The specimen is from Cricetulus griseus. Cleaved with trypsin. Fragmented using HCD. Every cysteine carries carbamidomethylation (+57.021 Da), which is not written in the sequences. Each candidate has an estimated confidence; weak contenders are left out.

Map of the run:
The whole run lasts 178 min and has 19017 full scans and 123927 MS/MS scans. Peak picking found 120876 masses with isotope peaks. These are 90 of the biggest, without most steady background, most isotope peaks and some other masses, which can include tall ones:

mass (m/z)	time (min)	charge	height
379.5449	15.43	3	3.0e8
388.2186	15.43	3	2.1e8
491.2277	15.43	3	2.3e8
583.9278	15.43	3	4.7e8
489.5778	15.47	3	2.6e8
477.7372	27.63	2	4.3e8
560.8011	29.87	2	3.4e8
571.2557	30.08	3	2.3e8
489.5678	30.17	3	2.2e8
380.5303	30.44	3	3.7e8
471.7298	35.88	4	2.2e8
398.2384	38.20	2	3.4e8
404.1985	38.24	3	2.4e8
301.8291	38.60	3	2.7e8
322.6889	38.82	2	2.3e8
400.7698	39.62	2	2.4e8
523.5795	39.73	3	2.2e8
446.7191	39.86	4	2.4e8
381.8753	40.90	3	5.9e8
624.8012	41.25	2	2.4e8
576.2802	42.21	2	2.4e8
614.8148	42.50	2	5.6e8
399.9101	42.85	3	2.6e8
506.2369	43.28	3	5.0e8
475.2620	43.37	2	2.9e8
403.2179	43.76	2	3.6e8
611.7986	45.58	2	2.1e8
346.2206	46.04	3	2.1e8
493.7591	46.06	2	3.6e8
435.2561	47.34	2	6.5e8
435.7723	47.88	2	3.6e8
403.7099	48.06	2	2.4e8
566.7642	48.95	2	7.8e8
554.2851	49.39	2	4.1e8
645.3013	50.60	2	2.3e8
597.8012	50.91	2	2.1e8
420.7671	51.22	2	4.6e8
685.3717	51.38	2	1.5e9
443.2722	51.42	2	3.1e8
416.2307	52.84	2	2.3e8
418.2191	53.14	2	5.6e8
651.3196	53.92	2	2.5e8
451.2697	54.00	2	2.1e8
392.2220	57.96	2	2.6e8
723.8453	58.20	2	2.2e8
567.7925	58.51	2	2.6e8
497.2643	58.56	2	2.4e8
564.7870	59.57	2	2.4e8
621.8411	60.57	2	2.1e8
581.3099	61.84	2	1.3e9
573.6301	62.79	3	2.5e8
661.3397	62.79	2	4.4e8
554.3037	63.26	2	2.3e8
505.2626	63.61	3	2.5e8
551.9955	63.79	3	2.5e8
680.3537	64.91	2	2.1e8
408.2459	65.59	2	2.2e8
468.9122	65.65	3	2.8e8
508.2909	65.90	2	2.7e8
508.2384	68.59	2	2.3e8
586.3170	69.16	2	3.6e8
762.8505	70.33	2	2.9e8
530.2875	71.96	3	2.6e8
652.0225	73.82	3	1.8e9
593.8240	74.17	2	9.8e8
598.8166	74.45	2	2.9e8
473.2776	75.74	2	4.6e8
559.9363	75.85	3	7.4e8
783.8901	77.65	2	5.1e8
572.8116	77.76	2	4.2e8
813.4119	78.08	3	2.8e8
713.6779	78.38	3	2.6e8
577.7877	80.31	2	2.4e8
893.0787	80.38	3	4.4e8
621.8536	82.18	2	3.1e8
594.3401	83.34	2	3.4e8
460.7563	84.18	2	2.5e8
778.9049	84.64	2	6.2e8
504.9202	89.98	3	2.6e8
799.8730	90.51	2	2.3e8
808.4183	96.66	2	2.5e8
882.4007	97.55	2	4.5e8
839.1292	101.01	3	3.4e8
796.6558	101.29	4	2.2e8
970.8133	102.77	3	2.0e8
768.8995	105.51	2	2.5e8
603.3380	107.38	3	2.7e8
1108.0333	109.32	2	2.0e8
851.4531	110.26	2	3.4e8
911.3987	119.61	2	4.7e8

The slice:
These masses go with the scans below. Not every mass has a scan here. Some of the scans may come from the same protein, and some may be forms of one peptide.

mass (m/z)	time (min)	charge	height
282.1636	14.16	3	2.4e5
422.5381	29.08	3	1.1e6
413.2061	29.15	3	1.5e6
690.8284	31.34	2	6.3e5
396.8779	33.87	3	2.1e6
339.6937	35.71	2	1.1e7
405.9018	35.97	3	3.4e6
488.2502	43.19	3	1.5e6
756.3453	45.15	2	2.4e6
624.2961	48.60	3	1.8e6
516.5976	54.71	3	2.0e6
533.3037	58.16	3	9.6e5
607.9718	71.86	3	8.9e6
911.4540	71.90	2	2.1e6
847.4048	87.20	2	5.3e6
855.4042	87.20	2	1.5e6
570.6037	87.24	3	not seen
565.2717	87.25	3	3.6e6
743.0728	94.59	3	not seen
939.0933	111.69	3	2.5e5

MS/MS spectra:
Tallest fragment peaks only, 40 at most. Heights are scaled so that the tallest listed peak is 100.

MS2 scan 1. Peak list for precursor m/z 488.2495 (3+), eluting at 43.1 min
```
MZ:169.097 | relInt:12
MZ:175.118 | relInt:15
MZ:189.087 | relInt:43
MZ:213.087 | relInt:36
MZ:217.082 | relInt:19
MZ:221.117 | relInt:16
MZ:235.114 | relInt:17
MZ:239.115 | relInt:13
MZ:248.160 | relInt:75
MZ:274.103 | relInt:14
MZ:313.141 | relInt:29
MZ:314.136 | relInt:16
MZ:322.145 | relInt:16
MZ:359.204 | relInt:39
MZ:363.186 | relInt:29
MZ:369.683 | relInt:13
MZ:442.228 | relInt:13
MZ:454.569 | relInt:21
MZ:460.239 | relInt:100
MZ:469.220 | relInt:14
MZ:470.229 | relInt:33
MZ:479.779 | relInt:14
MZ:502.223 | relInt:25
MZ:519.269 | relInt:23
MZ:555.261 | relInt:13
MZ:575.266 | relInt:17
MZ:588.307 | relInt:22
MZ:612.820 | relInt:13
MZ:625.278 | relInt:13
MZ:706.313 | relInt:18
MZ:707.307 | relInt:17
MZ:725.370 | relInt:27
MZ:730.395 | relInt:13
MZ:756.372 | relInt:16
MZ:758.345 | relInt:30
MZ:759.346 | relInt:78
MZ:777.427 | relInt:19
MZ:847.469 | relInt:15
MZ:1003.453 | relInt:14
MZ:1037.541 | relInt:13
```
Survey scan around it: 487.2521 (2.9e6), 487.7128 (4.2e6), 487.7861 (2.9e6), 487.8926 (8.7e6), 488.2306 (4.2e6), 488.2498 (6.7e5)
First choice: THGSEIIHDLQGR [0.90]
Ion assignments:
175.118: y1
239.115: b2
363.186: y6²⁺
454.569: y12³⁺
588.307: y5
612.820: y11²⁺
725.370: y6

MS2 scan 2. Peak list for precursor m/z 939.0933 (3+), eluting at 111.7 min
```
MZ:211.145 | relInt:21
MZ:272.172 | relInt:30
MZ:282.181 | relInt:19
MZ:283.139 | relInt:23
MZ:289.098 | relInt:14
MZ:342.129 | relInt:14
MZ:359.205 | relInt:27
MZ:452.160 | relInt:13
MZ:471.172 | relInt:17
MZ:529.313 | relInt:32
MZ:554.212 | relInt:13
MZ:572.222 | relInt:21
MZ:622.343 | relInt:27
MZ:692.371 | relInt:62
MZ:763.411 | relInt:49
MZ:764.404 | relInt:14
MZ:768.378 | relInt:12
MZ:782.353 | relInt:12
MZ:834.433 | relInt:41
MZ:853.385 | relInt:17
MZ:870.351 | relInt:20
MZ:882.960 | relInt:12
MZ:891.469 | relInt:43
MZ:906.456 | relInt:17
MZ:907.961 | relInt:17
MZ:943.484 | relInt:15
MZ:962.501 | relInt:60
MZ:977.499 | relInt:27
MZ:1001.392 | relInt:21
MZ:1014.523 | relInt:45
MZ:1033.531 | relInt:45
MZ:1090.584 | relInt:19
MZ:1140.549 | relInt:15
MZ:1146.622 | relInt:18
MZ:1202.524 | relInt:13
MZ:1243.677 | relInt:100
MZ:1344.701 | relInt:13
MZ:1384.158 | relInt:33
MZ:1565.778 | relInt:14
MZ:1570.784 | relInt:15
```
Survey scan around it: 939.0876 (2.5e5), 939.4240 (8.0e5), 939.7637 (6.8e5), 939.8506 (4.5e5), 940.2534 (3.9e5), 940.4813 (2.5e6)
First choice: SSLCQYMMPDEETPLAAQAYGLSPR [0.99]
Ion assignments:
211.145: internal PL
272.172: y2
282.181: internal PLA
289.098: internal CQ
342.129: internal PDE
359.205: y3
452.160: internal CQY
471.172: internal PDEE
529.313: y5
554.212: internal QYMM
572.222: internal PDEET
622.343: y12²⁺
692.371: y6
763.411: y7
870.351: b7
891.469: y8
907.961: y17²⁺
962.501: y9
1001.392: b8
1033.531: y10
1146.622: y11
1243.677: y12

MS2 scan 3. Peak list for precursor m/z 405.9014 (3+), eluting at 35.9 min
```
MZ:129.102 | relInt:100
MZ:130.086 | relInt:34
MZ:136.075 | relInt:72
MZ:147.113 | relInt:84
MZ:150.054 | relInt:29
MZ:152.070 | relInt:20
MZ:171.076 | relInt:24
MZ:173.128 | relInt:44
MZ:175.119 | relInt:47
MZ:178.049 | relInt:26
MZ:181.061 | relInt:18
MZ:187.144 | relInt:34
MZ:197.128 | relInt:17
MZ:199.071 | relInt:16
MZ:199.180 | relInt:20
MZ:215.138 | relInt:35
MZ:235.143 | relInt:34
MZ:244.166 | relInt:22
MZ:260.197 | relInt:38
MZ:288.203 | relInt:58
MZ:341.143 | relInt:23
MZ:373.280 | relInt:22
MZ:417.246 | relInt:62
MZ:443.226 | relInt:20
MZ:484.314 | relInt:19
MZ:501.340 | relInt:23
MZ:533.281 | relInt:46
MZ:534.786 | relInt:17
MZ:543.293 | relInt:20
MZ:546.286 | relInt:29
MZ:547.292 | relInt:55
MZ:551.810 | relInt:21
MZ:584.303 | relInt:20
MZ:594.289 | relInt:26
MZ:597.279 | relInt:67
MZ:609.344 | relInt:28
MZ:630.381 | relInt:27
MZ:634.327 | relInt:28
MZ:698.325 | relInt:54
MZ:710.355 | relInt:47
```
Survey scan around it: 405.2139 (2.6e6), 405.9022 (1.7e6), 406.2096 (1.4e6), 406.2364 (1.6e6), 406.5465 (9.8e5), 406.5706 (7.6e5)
First choice: LKDTQEQLLK [0.99]
Ion assignments:
129.102: y1-H2O
130.086: y1-NH3
147.113: y1
187.144: y3²⁺
260.197: y2
373.280: y3
484.314: y4-NH3
501.340: y4
543.293: y9-NH3²⁺
551.810: y9²⁺
630.381: y5

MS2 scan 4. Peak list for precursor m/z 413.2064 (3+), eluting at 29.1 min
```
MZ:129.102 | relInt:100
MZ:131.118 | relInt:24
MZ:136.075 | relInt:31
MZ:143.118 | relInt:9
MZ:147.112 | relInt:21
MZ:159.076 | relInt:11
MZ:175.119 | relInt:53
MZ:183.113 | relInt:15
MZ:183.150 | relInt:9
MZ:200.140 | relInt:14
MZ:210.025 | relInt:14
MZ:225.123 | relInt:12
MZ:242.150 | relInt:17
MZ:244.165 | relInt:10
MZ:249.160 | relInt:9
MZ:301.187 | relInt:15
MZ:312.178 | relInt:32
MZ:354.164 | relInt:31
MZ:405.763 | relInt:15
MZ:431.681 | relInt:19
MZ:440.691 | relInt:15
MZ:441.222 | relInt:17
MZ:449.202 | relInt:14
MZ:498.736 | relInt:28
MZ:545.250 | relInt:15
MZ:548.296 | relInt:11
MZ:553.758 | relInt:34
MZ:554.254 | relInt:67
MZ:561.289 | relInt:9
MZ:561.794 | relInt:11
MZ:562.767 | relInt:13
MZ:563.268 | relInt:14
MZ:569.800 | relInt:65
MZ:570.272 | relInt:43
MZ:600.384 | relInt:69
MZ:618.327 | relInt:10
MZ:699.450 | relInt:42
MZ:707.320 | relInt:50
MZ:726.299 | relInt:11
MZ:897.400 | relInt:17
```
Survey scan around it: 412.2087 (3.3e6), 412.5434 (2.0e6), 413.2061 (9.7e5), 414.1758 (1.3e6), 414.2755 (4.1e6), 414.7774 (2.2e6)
First choice: IQVW(+3.99)HEEHR [0.90]
Ion assignments:
175.119: y1
225.123: b2-NH3
242.150: b2
312.178: y2
354.164: y5²⁺
440.691: y6-NH3²⁺
441.222: y3
449.202: y6²⁺
498.736: y7²⁺
553.758: y8-H2O²⁺
554.254: y8-NH3²⁺
562.767: y8²⁺
563.268: y8²⁺ isotope
570.272: y4
707.320: y5
897.400: y6

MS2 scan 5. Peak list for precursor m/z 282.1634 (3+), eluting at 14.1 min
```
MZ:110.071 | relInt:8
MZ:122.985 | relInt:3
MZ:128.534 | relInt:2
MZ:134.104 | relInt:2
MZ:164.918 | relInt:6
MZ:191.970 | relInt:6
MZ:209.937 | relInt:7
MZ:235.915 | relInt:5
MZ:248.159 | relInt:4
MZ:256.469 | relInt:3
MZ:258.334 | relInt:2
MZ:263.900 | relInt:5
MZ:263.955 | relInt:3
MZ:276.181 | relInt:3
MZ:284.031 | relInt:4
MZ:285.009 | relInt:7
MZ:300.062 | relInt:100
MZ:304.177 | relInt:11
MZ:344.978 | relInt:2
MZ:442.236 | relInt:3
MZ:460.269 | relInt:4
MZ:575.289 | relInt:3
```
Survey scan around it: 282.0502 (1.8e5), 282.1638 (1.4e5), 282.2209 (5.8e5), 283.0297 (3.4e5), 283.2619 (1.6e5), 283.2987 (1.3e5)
First choice: RFVGHTK [0.99]
Ion assignments:
110.071: Imm-H
248.159: y2
276.181: a2
304.177: b2
442.236: y4
460.269: b4

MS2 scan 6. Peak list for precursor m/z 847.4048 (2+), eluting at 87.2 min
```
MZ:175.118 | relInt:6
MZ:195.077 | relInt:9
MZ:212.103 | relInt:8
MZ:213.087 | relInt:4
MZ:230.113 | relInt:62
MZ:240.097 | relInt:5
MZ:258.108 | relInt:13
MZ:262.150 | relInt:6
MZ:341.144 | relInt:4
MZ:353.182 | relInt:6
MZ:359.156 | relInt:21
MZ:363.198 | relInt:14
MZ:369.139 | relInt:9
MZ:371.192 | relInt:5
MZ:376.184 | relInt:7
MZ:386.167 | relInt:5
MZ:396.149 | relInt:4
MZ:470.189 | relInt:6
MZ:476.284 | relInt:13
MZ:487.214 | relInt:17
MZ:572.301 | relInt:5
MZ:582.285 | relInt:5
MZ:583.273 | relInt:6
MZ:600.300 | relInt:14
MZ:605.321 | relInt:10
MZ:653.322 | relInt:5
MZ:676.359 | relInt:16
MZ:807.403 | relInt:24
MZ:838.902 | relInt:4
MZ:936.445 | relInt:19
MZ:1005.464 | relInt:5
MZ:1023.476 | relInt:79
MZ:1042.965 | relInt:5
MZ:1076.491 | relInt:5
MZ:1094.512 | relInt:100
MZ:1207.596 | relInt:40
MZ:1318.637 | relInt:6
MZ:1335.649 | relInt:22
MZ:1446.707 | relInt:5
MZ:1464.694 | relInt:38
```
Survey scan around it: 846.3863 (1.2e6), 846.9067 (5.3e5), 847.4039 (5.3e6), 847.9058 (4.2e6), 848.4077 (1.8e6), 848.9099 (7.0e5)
First choice: TQEQLASEMAELTSR [0.99]
Ion assignments:
175.118: y1
212.103: b2-H2O
213.087: b2-NH3
230.113: b2
240.097: internal QE-H2O
258.108: internal QE
262.150: y2
341.144: b3-H2O
353.182: internal EQL-H2O
359.156: b3
363.198: y3
371.192: internal EQL
386.167: internal QEQ
470.189: b4-NH3
476.284: y4
487.214: b4
572.301: a5
582.285: b5-H2O
583.273: b5-NH3
600.300: b5
605.321: y5
653.322: b6-H2O
676.359: y6
807.403: y7
838.902: precursor-NH3²⁺
936.445: y8
1005.464: y9-H2O
1023.476: y9
1076.491: y10-H2O
1094.512: y10
1207.596: y11
1318.637: y12-NH3
1335.649: y12
1464.694: y13

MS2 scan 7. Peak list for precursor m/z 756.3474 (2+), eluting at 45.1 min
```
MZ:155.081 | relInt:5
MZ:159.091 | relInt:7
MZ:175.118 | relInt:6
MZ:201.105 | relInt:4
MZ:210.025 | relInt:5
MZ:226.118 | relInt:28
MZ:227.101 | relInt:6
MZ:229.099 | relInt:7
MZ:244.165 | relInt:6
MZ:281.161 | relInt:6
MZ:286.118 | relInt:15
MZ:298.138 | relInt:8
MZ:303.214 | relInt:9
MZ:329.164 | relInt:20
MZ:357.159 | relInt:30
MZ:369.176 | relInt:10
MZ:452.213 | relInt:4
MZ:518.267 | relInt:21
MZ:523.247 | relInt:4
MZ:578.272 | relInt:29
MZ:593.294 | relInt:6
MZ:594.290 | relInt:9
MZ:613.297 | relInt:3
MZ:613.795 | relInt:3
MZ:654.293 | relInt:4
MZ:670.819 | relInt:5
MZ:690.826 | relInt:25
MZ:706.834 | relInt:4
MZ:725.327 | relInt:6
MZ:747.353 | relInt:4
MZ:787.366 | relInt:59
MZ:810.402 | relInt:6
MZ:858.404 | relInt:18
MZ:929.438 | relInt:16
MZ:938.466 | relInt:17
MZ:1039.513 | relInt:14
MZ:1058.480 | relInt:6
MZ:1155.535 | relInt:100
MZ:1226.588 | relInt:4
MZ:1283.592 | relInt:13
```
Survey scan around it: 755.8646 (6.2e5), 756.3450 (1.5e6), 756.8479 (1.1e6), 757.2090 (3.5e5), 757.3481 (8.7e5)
First choice: MPGAPEAAPGDGAGASR [0.99]
Ion assignments:
155.081: internal PG
175.118: y1
201.105: a2
226.118: internal PGA
227.101: internal PE
229.099: b2
286.118: b3
298.138: internal APE
329.164: a4
357.159: b4
369.176: internal APEA
452.213: internal PGAPE
518.267: y6
523.247: internal PGAPEA
578.272: y13²⁺
613.795: y14²⁺
654.293: b7
690.826: y16²⁺
725.327: b8
787.366: y9
858.404: y10
929.438: y11
1058.480: y12
1155.535: y13
1283.592: y15

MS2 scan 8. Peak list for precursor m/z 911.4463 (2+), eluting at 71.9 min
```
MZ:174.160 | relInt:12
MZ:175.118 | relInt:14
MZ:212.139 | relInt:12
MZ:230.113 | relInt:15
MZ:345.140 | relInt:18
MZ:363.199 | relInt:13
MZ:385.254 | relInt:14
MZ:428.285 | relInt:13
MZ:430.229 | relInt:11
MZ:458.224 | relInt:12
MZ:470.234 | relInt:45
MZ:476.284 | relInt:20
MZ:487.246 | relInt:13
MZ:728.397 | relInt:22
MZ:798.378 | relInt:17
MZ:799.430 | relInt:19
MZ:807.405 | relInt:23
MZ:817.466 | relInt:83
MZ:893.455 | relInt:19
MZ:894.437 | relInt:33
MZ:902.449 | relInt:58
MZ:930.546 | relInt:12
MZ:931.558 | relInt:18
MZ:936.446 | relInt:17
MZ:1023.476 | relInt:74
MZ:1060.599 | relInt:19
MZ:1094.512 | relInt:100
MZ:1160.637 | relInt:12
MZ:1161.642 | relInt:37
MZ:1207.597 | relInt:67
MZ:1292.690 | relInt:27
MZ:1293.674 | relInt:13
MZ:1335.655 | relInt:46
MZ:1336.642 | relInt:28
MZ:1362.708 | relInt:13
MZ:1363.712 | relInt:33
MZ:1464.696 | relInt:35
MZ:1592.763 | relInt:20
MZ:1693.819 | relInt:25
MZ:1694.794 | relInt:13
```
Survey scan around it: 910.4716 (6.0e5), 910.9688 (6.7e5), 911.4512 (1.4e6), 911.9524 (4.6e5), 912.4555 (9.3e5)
Against scan 6, the neutral mass is about 128.08 Da heavier. Recurring here: scan 6's y4, y7, y8, y9, y10, y11, y12 and y13. Shifted by that mass: scan 6's b3 to 487.246 (b4 here), b5 to 728.397 (b6 here).
First choice: KTQEQLASEMAELTSR [0.90]
Ion assignments:
175.118: y1
212.139: b2-H2O
230.113: internal TQ
363.199: y3
476.284: y4
487.246: b4
728.397: b6
799.430: b7
807.405: y7
902.449: precursor-H2O²⁺
936.446: y8
1023.476: y9
1094.512: y10
1207.597: y11
1335.655: y12
1464.696: y13
1592.763: y14
1693.819: y15

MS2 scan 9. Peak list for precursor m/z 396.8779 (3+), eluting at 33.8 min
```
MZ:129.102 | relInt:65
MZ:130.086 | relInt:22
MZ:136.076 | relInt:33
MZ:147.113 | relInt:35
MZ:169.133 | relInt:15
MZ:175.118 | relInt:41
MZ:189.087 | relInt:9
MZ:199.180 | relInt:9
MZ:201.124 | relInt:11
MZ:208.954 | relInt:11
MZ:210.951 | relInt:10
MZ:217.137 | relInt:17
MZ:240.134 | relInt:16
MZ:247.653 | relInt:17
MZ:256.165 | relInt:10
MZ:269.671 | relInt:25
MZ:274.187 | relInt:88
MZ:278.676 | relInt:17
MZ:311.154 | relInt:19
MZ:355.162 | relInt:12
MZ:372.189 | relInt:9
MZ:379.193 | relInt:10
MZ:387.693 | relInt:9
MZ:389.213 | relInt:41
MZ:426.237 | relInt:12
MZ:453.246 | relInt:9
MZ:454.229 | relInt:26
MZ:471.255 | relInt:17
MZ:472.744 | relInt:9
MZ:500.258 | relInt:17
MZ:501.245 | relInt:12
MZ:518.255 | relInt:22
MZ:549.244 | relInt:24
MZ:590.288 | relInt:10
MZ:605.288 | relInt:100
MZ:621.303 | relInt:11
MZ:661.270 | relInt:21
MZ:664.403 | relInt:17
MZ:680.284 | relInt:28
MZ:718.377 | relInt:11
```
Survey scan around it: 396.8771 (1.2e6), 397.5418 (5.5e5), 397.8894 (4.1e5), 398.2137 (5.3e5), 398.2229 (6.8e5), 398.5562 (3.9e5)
First choice: QKDVLSEDVR [0.99]
Ion assignments:
175.118: y1
201.124: internal LS
240.134: b2-NH3
274.187: y2
355.162: b3-NH3
372.189: b3
389.213: y3
453.246: b4-H2O
454.229: b4-NH3
471.255: b4
518.255: y4
605.288: y5
718.377: y6

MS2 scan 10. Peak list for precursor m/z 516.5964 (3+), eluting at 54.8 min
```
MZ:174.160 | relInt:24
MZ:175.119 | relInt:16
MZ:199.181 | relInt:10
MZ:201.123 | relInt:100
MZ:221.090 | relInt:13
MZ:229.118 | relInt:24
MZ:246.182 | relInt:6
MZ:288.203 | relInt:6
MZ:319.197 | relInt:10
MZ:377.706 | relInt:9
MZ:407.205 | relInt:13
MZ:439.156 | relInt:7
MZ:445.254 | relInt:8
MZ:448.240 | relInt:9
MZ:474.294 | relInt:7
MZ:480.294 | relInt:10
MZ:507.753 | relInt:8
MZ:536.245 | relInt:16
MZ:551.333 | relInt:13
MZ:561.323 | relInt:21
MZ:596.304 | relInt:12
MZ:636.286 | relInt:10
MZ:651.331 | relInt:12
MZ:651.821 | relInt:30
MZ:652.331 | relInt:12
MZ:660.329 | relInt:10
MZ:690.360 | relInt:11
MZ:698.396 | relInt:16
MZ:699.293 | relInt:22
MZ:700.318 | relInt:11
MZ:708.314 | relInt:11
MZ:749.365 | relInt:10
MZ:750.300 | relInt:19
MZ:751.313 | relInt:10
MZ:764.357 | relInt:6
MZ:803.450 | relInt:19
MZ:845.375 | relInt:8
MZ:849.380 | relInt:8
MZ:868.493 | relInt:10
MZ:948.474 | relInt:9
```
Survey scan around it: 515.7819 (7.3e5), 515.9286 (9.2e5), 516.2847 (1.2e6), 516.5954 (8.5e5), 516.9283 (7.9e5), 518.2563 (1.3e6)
First choice: DLQDKNCLLETAK [0.99]
Ion assignments:
201.123: a2
229.118: b2
319.197: y3
448.240: y4
561.323: y5
596.304: y10²⁺
651.331: y11-H2O²⁺
651.821: y11-NH3²⁺
660.329: y11²⁺
948.474: y8
Likely co-fragmented peptide: ADDHPDVVYETMR, 3+, precursor 516.56. Ions: y1 175.119, y3 407.205, b4 439.156, y4 536.245, b7 750.300

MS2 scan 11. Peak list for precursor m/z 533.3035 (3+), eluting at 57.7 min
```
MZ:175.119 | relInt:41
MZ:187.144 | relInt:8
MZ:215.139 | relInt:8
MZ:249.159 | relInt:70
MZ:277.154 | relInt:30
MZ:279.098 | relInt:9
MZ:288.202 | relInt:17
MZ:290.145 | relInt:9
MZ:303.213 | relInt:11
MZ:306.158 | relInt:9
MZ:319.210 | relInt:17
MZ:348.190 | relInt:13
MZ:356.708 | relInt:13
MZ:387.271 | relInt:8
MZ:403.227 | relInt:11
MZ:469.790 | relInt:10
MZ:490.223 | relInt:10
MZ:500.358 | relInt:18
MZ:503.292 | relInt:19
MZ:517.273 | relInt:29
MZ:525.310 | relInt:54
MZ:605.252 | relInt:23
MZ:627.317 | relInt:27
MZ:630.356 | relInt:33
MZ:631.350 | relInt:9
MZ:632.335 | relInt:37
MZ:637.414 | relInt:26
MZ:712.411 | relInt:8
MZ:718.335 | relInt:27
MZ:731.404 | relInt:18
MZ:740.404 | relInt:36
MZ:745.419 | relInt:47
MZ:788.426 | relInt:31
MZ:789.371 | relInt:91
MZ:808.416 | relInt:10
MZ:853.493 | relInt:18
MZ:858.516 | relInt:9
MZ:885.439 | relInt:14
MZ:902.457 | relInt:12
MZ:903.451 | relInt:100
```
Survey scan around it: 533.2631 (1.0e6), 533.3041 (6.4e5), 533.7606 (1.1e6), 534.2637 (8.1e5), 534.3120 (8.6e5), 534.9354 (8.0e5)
First choice: QRVENLLLEAEKR [0.99]
Ion assignments:
175.119: y1
303.213: y2
503.292: y4
627.317: b5
632.335: y5
712.411: a6
740.404: b6
745.419: y6
853.493: b7

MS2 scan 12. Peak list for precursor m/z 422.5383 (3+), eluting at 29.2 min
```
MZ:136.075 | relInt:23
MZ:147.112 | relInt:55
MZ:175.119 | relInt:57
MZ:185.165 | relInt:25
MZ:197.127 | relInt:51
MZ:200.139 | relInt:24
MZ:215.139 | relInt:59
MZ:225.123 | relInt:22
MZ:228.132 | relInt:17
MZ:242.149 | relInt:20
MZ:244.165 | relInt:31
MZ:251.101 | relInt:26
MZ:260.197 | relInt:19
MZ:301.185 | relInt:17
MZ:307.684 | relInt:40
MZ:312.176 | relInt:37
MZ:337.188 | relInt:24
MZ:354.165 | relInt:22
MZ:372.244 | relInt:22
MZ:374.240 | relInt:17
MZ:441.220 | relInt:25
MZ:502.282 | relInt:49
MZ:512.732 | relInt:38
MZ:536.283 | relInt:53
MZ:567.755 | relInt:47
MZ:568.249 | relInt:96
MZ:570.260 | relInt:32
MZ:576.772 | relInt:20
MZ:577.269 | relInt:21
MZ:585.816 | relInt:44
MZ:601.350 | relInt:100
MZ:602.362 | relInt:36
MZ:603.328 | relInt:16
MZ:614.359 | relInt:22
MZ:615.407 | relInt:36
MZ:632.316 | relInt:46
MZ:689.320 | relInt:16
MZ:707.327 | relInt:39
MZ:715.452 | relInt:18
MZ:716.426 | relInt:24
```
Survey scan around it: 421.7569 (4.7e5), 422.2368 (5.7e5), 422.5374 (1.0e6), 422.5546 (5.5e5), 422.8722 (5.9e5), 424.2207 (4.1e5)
Compared with scan 4, the neutral mass is about 28.00 Da heavier. Shared peaks include that scan's b2, y1, y2, y3, y4, y5 and y5²⁺. Shifted by that mass, divided by the ion's charge: that scan's y7²⁺ to 512.732, y8²⁺ to 576.772.
First choice: IQVW(+31.99)HEEHR [0.90]
Ion assignments:
175.119: y1
225.123: b2-NH3
242.149: b2
312.176: y2
354.165: y5²⁺
441.220: y3
512.732: y7²⁺
567.755: y8-H2O²⁺
568.249: y8-NH3²⁺
570.260: y4
576.772: y8²⁺
577.269: y8²⁺ isotope
689.320: y5-H2O
707.327: y5

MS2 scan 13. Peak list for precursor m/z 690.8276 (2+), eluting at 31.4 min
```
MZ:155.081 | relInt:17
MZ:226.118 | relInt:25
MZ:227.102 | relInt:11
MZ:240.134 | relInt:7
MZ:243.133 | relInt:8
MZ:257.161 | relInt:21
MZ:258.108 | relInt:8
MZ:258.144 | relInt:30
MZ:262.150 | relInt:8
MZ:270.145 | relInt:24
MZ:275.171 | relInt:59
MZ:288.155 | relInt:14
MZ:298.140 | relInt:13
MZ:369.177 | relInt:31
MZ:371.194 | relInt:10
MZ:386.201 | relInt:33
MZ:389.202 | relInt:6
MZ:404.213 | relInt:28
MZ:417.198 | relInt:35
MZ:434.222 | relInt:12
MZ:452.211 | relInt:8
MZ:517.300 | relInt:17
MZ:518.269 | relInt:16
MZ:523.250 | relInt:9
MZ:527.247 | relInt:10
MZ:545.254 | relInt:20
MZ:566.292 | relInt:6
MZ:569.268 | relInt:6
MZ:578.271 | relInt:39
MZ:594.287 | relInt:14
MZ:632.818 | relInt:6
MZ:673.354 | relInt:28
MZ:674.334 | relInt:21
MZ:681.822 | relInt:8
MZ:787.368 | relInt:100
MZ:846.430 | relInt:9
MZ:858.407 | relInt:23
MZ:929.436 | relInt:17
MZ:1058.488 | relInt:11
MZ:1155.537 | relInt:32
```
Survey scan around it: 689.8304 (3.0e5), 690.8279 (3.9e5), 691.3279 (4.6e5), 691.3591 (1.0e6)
Compared with scan 7, the neutral mass is about 131.04 Da lighter. Shared peaks include that scan's y6, y9, y10, y11, y12, y13 and y13²⁺. Shifted by that mass: scan 7's b3 to 155.081 (b2 here), b4 to 226.118 (b3 here), b7 to 523.250 (b6 here), b8 to 594.287 (b7 here).
First choice: PGAPEAAPGDGAGASR [0.99]
Ion assignments:
155.081: b2
226.118: b3
227.102: internal PE
240.134: internal AAP
262.150: y2
298.140: internal APE
369.177: internal APEA
452.211: b5
518.269: y6
523.250: b6
566.292: a7
569.268: y13-H2O²⁺
578.271: y13²⁺
594.287: b7
681.822: precursor-H2O²⁺
787.368: y9
858.407: y10
929.436: y11
1058.488: y12
1155.537: y13

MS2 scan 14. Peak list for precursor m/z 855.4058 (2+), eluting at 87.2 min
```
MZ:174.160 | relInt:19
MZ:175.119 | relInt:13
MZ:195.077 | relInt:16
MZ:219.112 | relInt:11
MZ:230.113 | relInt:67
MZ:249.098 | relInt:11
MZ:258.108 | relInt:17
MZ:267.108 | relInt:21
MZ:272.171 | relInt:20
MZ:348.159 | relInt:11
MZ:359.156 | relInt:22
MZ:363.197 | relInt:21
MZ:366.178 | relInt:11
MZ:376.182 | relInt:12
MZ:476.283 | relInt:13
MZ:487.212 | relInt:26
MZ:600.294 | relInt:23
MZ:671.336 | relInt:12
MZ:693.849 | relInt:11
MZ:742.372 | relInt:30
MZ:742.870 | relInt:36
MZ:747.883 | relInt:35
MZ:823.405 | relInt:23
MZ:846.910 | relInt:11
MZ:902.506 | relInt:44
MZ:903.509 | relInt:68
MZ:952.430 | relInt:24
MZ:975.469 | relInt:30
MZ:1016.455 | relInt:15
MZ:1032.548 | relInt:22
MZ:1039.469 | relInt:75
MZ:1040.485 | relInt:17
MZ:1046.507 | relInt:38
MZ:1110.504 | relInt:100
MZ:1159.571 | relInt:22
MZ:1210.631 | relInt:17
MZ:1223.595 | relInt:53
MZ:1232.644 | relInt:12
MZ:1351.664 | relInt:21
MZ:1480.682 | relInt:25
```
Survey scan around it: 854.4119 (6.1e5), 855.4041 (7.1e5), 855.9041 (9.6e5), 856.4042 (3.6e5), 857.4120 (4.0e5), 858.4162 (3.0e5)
Against scan 6, this peptide measures about 16.00 Da heavier. The peaks in common include that scan's b2, b3, b4, b5, y1, y3 and y4. Moved by the same mass: that scan's y7 to 823.405, y8 to 952.430, y9 to 1039.469, y10 to 1110.504, y11 to 1223.595.
First choice: TQEQLASEM(+15.99)AELTSR [0.99]
Ion assignments:
175.119: y1
230.113: b2
258.108: internal QE
359.156: b3
363.197: y3
476.283: y4
487.212: b4
600.294: b5
671.336: b6
823.405: y7
952.430: y8
975.469: y9-CH4SO
1016.455: b9-H2O
1039.469: y9
1046.507: y10-CH4SO
1110.504: y10
1223.595: y11
1351.664: y12
1480.682: y13

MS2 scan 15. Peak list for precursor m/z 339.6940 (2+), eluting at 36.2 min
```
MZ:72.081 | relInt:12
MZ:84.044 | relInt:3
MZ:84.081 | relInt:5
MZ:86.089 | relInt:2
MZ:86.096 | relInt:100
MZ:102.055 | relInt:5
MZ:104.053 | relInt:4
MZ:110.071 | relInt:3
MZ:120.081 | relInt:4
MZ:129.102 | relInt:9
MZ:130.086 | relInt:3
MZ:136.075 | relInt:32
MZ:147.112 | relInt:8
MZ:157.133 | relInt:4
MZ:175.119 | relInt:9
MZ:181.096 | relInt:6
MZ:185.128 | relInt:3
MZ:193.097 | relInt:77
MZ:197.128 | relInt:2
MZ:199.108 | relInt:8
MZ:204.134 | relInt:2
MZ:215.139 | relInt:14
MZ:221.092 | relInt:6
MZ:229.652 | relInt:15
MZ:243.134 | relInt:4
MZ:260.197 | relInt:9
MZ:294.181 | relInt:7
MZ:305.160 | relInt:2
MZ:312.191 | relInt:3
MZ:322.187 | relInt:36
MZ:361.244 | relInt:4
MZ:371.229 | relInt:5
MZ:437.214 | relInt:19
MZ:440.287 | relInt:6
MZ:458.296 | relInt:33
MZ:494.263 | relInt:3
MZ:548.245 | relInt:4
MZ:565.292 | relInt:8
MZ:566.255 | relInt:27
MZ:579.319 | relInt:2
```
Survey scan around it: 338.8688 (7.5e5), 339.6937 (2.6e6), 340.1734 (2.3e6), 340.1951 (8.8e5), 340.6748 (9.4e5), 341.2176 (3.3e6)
First choice: no confident match

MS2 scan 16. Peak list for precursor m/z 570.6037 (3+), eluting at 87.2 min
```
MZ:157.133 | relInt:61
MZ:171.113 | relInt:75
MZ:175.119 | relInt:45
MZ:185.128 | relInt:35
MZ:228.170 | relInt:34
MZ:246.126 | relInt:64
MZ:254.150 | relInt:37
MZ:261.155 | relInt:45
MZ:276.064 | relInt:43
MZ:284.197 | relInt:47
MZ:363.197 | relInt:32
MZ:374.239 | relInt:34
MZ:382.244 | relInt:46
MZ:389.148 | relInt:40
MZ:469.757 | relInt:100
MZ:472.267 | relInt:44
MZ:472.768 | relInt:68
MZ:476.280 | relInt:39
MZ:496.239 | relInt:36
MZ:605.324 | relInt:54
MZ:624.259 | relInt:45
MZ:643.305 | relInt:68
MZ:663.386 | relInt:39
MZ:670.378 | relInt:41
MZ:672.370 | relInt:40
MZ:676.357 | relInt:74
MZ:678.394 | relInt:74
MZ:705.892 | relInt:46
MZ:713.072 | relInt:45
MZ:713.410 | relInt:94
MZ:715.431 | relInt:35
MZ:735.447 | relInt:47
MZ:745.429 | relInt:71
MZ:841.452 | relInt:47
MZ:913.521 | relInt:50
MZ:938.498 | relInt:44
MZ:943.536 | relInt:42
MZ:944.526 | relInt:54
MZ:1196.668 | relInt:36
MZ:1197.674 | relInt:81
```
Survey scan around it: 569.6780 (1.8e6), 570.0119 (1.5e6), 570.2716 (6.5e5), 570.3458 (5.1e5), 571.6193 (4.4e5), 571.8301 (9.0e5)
Same neutral mass as scan 14, in a different charge state and at about the same time. The peaks in common include that scan's y1, y3 and y4.
First choice: TQEQLASEM(+15.99)AELTSR [0.90]
Ion assignments:
175.119: y1
363.197: y3
476.280: y4
605.324: y5
676.357: y6
Likely co-fragmented peptide: VAIVKPGVPMEIVLNK, 3+, precursor 569.68. Ions: b2 171.113, y2 261.155, b3 284.197, y3 374.239, y6 715.431, y11 1196.668

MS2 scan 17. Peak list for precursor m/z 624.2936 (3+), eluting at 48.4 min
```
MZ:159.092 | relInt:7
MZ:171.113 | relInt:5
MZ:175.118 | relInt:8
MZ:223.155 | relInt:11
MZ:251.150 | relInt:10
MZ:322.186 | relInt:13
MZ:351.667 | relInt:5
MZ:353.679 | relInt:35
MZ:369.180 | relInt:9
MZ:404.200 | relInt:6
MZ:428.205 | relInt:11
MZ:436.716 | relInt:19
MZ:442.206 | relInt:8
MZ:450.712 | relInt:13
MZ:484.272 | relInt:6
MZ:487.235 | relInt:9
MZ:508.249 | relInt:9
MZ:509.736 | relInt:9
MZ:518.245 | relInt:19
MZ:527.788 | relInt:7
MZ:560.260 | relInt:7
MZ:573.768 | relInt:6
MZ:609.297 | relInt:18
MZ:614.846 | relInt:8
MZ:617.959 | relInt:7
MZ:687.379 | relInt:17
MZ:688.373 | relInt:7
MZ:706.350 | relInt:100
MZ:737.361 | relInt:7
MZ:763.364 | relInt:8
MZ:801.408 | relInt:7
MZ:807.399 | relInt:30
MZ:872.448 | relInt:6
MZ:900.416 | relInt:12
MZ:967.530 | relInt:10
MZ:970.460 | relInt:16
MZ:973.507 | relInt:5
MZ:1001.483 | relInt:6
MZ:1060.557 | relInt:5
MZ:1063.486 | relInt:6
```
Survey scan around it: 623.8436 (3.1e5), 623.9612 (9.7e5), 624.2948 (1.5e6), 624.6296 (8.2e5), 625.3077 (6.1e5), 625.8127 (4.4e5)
First choice: HIKENDYYTPTGEFR selected as M+1 [0.90]
Ion assignments:
175.118: y1
223.155: a2
251.150: b2
322.186: y2
353.679: y6²⁺
369.180: b6²⁺
404.200: y7²⁺
450.712: b7²⁺
508.249: y4
573.768: b9-H2O²⁺
609.297: y5
617.959: precursor-H2O³⁺
706.350: y6
737.361: b6
807.399: y7
900.416: b7
970.460: y8
1063.486: b8

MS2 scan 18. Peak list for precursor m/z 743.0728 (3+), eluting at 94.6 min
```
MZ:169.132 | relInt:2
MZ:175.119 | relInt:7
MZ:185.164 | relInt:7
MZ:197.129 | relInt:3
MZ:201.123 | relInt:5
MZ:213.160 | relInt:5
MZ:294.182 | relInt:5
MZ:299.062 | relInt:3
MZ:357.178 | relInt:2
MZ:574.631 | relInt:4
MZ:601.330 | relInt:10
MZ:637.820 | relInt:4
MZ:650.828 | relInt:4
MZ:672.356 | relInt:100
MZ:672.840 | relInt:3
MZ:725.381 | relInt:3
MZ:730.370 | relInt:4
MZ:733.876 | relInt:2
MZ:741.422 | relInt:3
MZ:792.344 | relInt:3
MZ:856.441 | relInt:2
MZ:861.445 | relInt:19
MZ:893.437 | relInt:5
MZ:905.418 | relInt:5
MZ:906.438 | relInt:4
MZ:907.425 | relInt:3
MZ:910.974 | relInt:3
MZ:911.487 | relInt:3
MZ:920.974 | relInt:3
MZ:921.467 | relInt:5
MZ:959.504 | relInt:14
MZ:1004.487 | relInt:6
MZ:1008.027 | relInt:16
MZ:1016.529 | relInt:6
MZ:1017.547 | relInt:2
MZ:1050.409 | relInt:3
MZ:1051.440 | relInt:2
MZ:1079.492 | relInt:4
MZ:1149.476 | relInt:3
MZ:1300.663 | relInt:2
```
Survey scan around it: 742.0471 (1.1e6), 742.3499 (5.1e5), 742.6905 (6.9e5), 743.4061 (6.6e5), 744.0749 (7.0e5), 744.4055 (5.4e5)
First choice: VLPPVPTEGLRPDDVPALADR [0.90]
Ion assignments:
175.119: y1
185.164: a2
213.160: b2
294.182: internal PPV
672.356: y19³⁺
741.422: y7
856.441: y8
861.445: y16²⁺
910.974: y17²⁺
959.504: y18²⁺
1008.027: y19²⁺

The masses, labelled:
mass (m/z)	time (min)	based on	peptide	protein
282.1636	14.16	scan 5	RFVGHTK	Rack1
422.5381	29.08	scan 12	IQVW(+31.99)HEEHR	Msn
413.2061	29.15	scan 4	IQVW(+3.99)HEEHR	Msn
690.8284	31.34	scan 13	PGAPEAAPGDGAGASR	Rock2
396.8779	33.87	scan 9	QKDVLSEDVR	Rock2
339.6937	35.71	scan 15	unlabelled	-
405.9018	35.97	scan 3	LKDTQEQLLK	Rock2
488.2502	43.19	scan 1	THGSEIIHDLQGR	Rock2
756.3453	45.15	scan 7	MPGAPEAAPGDGAGASR	Rock2
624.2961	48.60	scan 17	HIKENDYYTPTGEFR selected as M+1	Stt3a
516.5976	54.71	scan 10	DLQDKNCLLETAK	Rock2
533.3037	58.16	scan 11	QRVENLLLEAEKR	Rock2
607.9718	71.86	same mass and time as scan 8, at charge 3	KTQEQLASEMAELTSR	Msn
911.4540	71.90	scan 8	KTQEQLASEMAELTSR	Msn
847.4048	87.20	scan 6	TQEQLASEMAELTSR	Msn
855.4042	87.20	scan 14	TQEQLASEM(+15.99)AELTSR	Msn
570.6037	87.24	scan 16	TQEQLASEM(+15.99)AELTSR	Msn
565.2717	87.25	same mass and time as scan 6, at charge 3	TQEQLASEMAELTSR	Msn
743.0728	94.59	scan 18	VLPPVPTEGLRPDDVPALADR	1-acyl-sn-glycerol-3-phosphate acyltransferase (G3HZC6)
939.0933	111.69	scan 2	SSLCQYMMPDEETPLAAQAYGLSPR	Pex3

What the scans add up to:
- Scans 1, 3, 7, 9, 10, 11 and 13: 7 peptides of Rho-associated protein kinase (Rock2, A0A8C2MBP2). These scans cover residues 10-26, 601-613, 635-647, 748-760, 781-790 and 996-1005 of its 1388 residues.
- Scans 4, 6, 8, 12, 14 and 16: 3 peptides of Moesin (Msn, A0A8C2N5H4). These scans cover residues 172-180 and 412-427 of its 577 residues.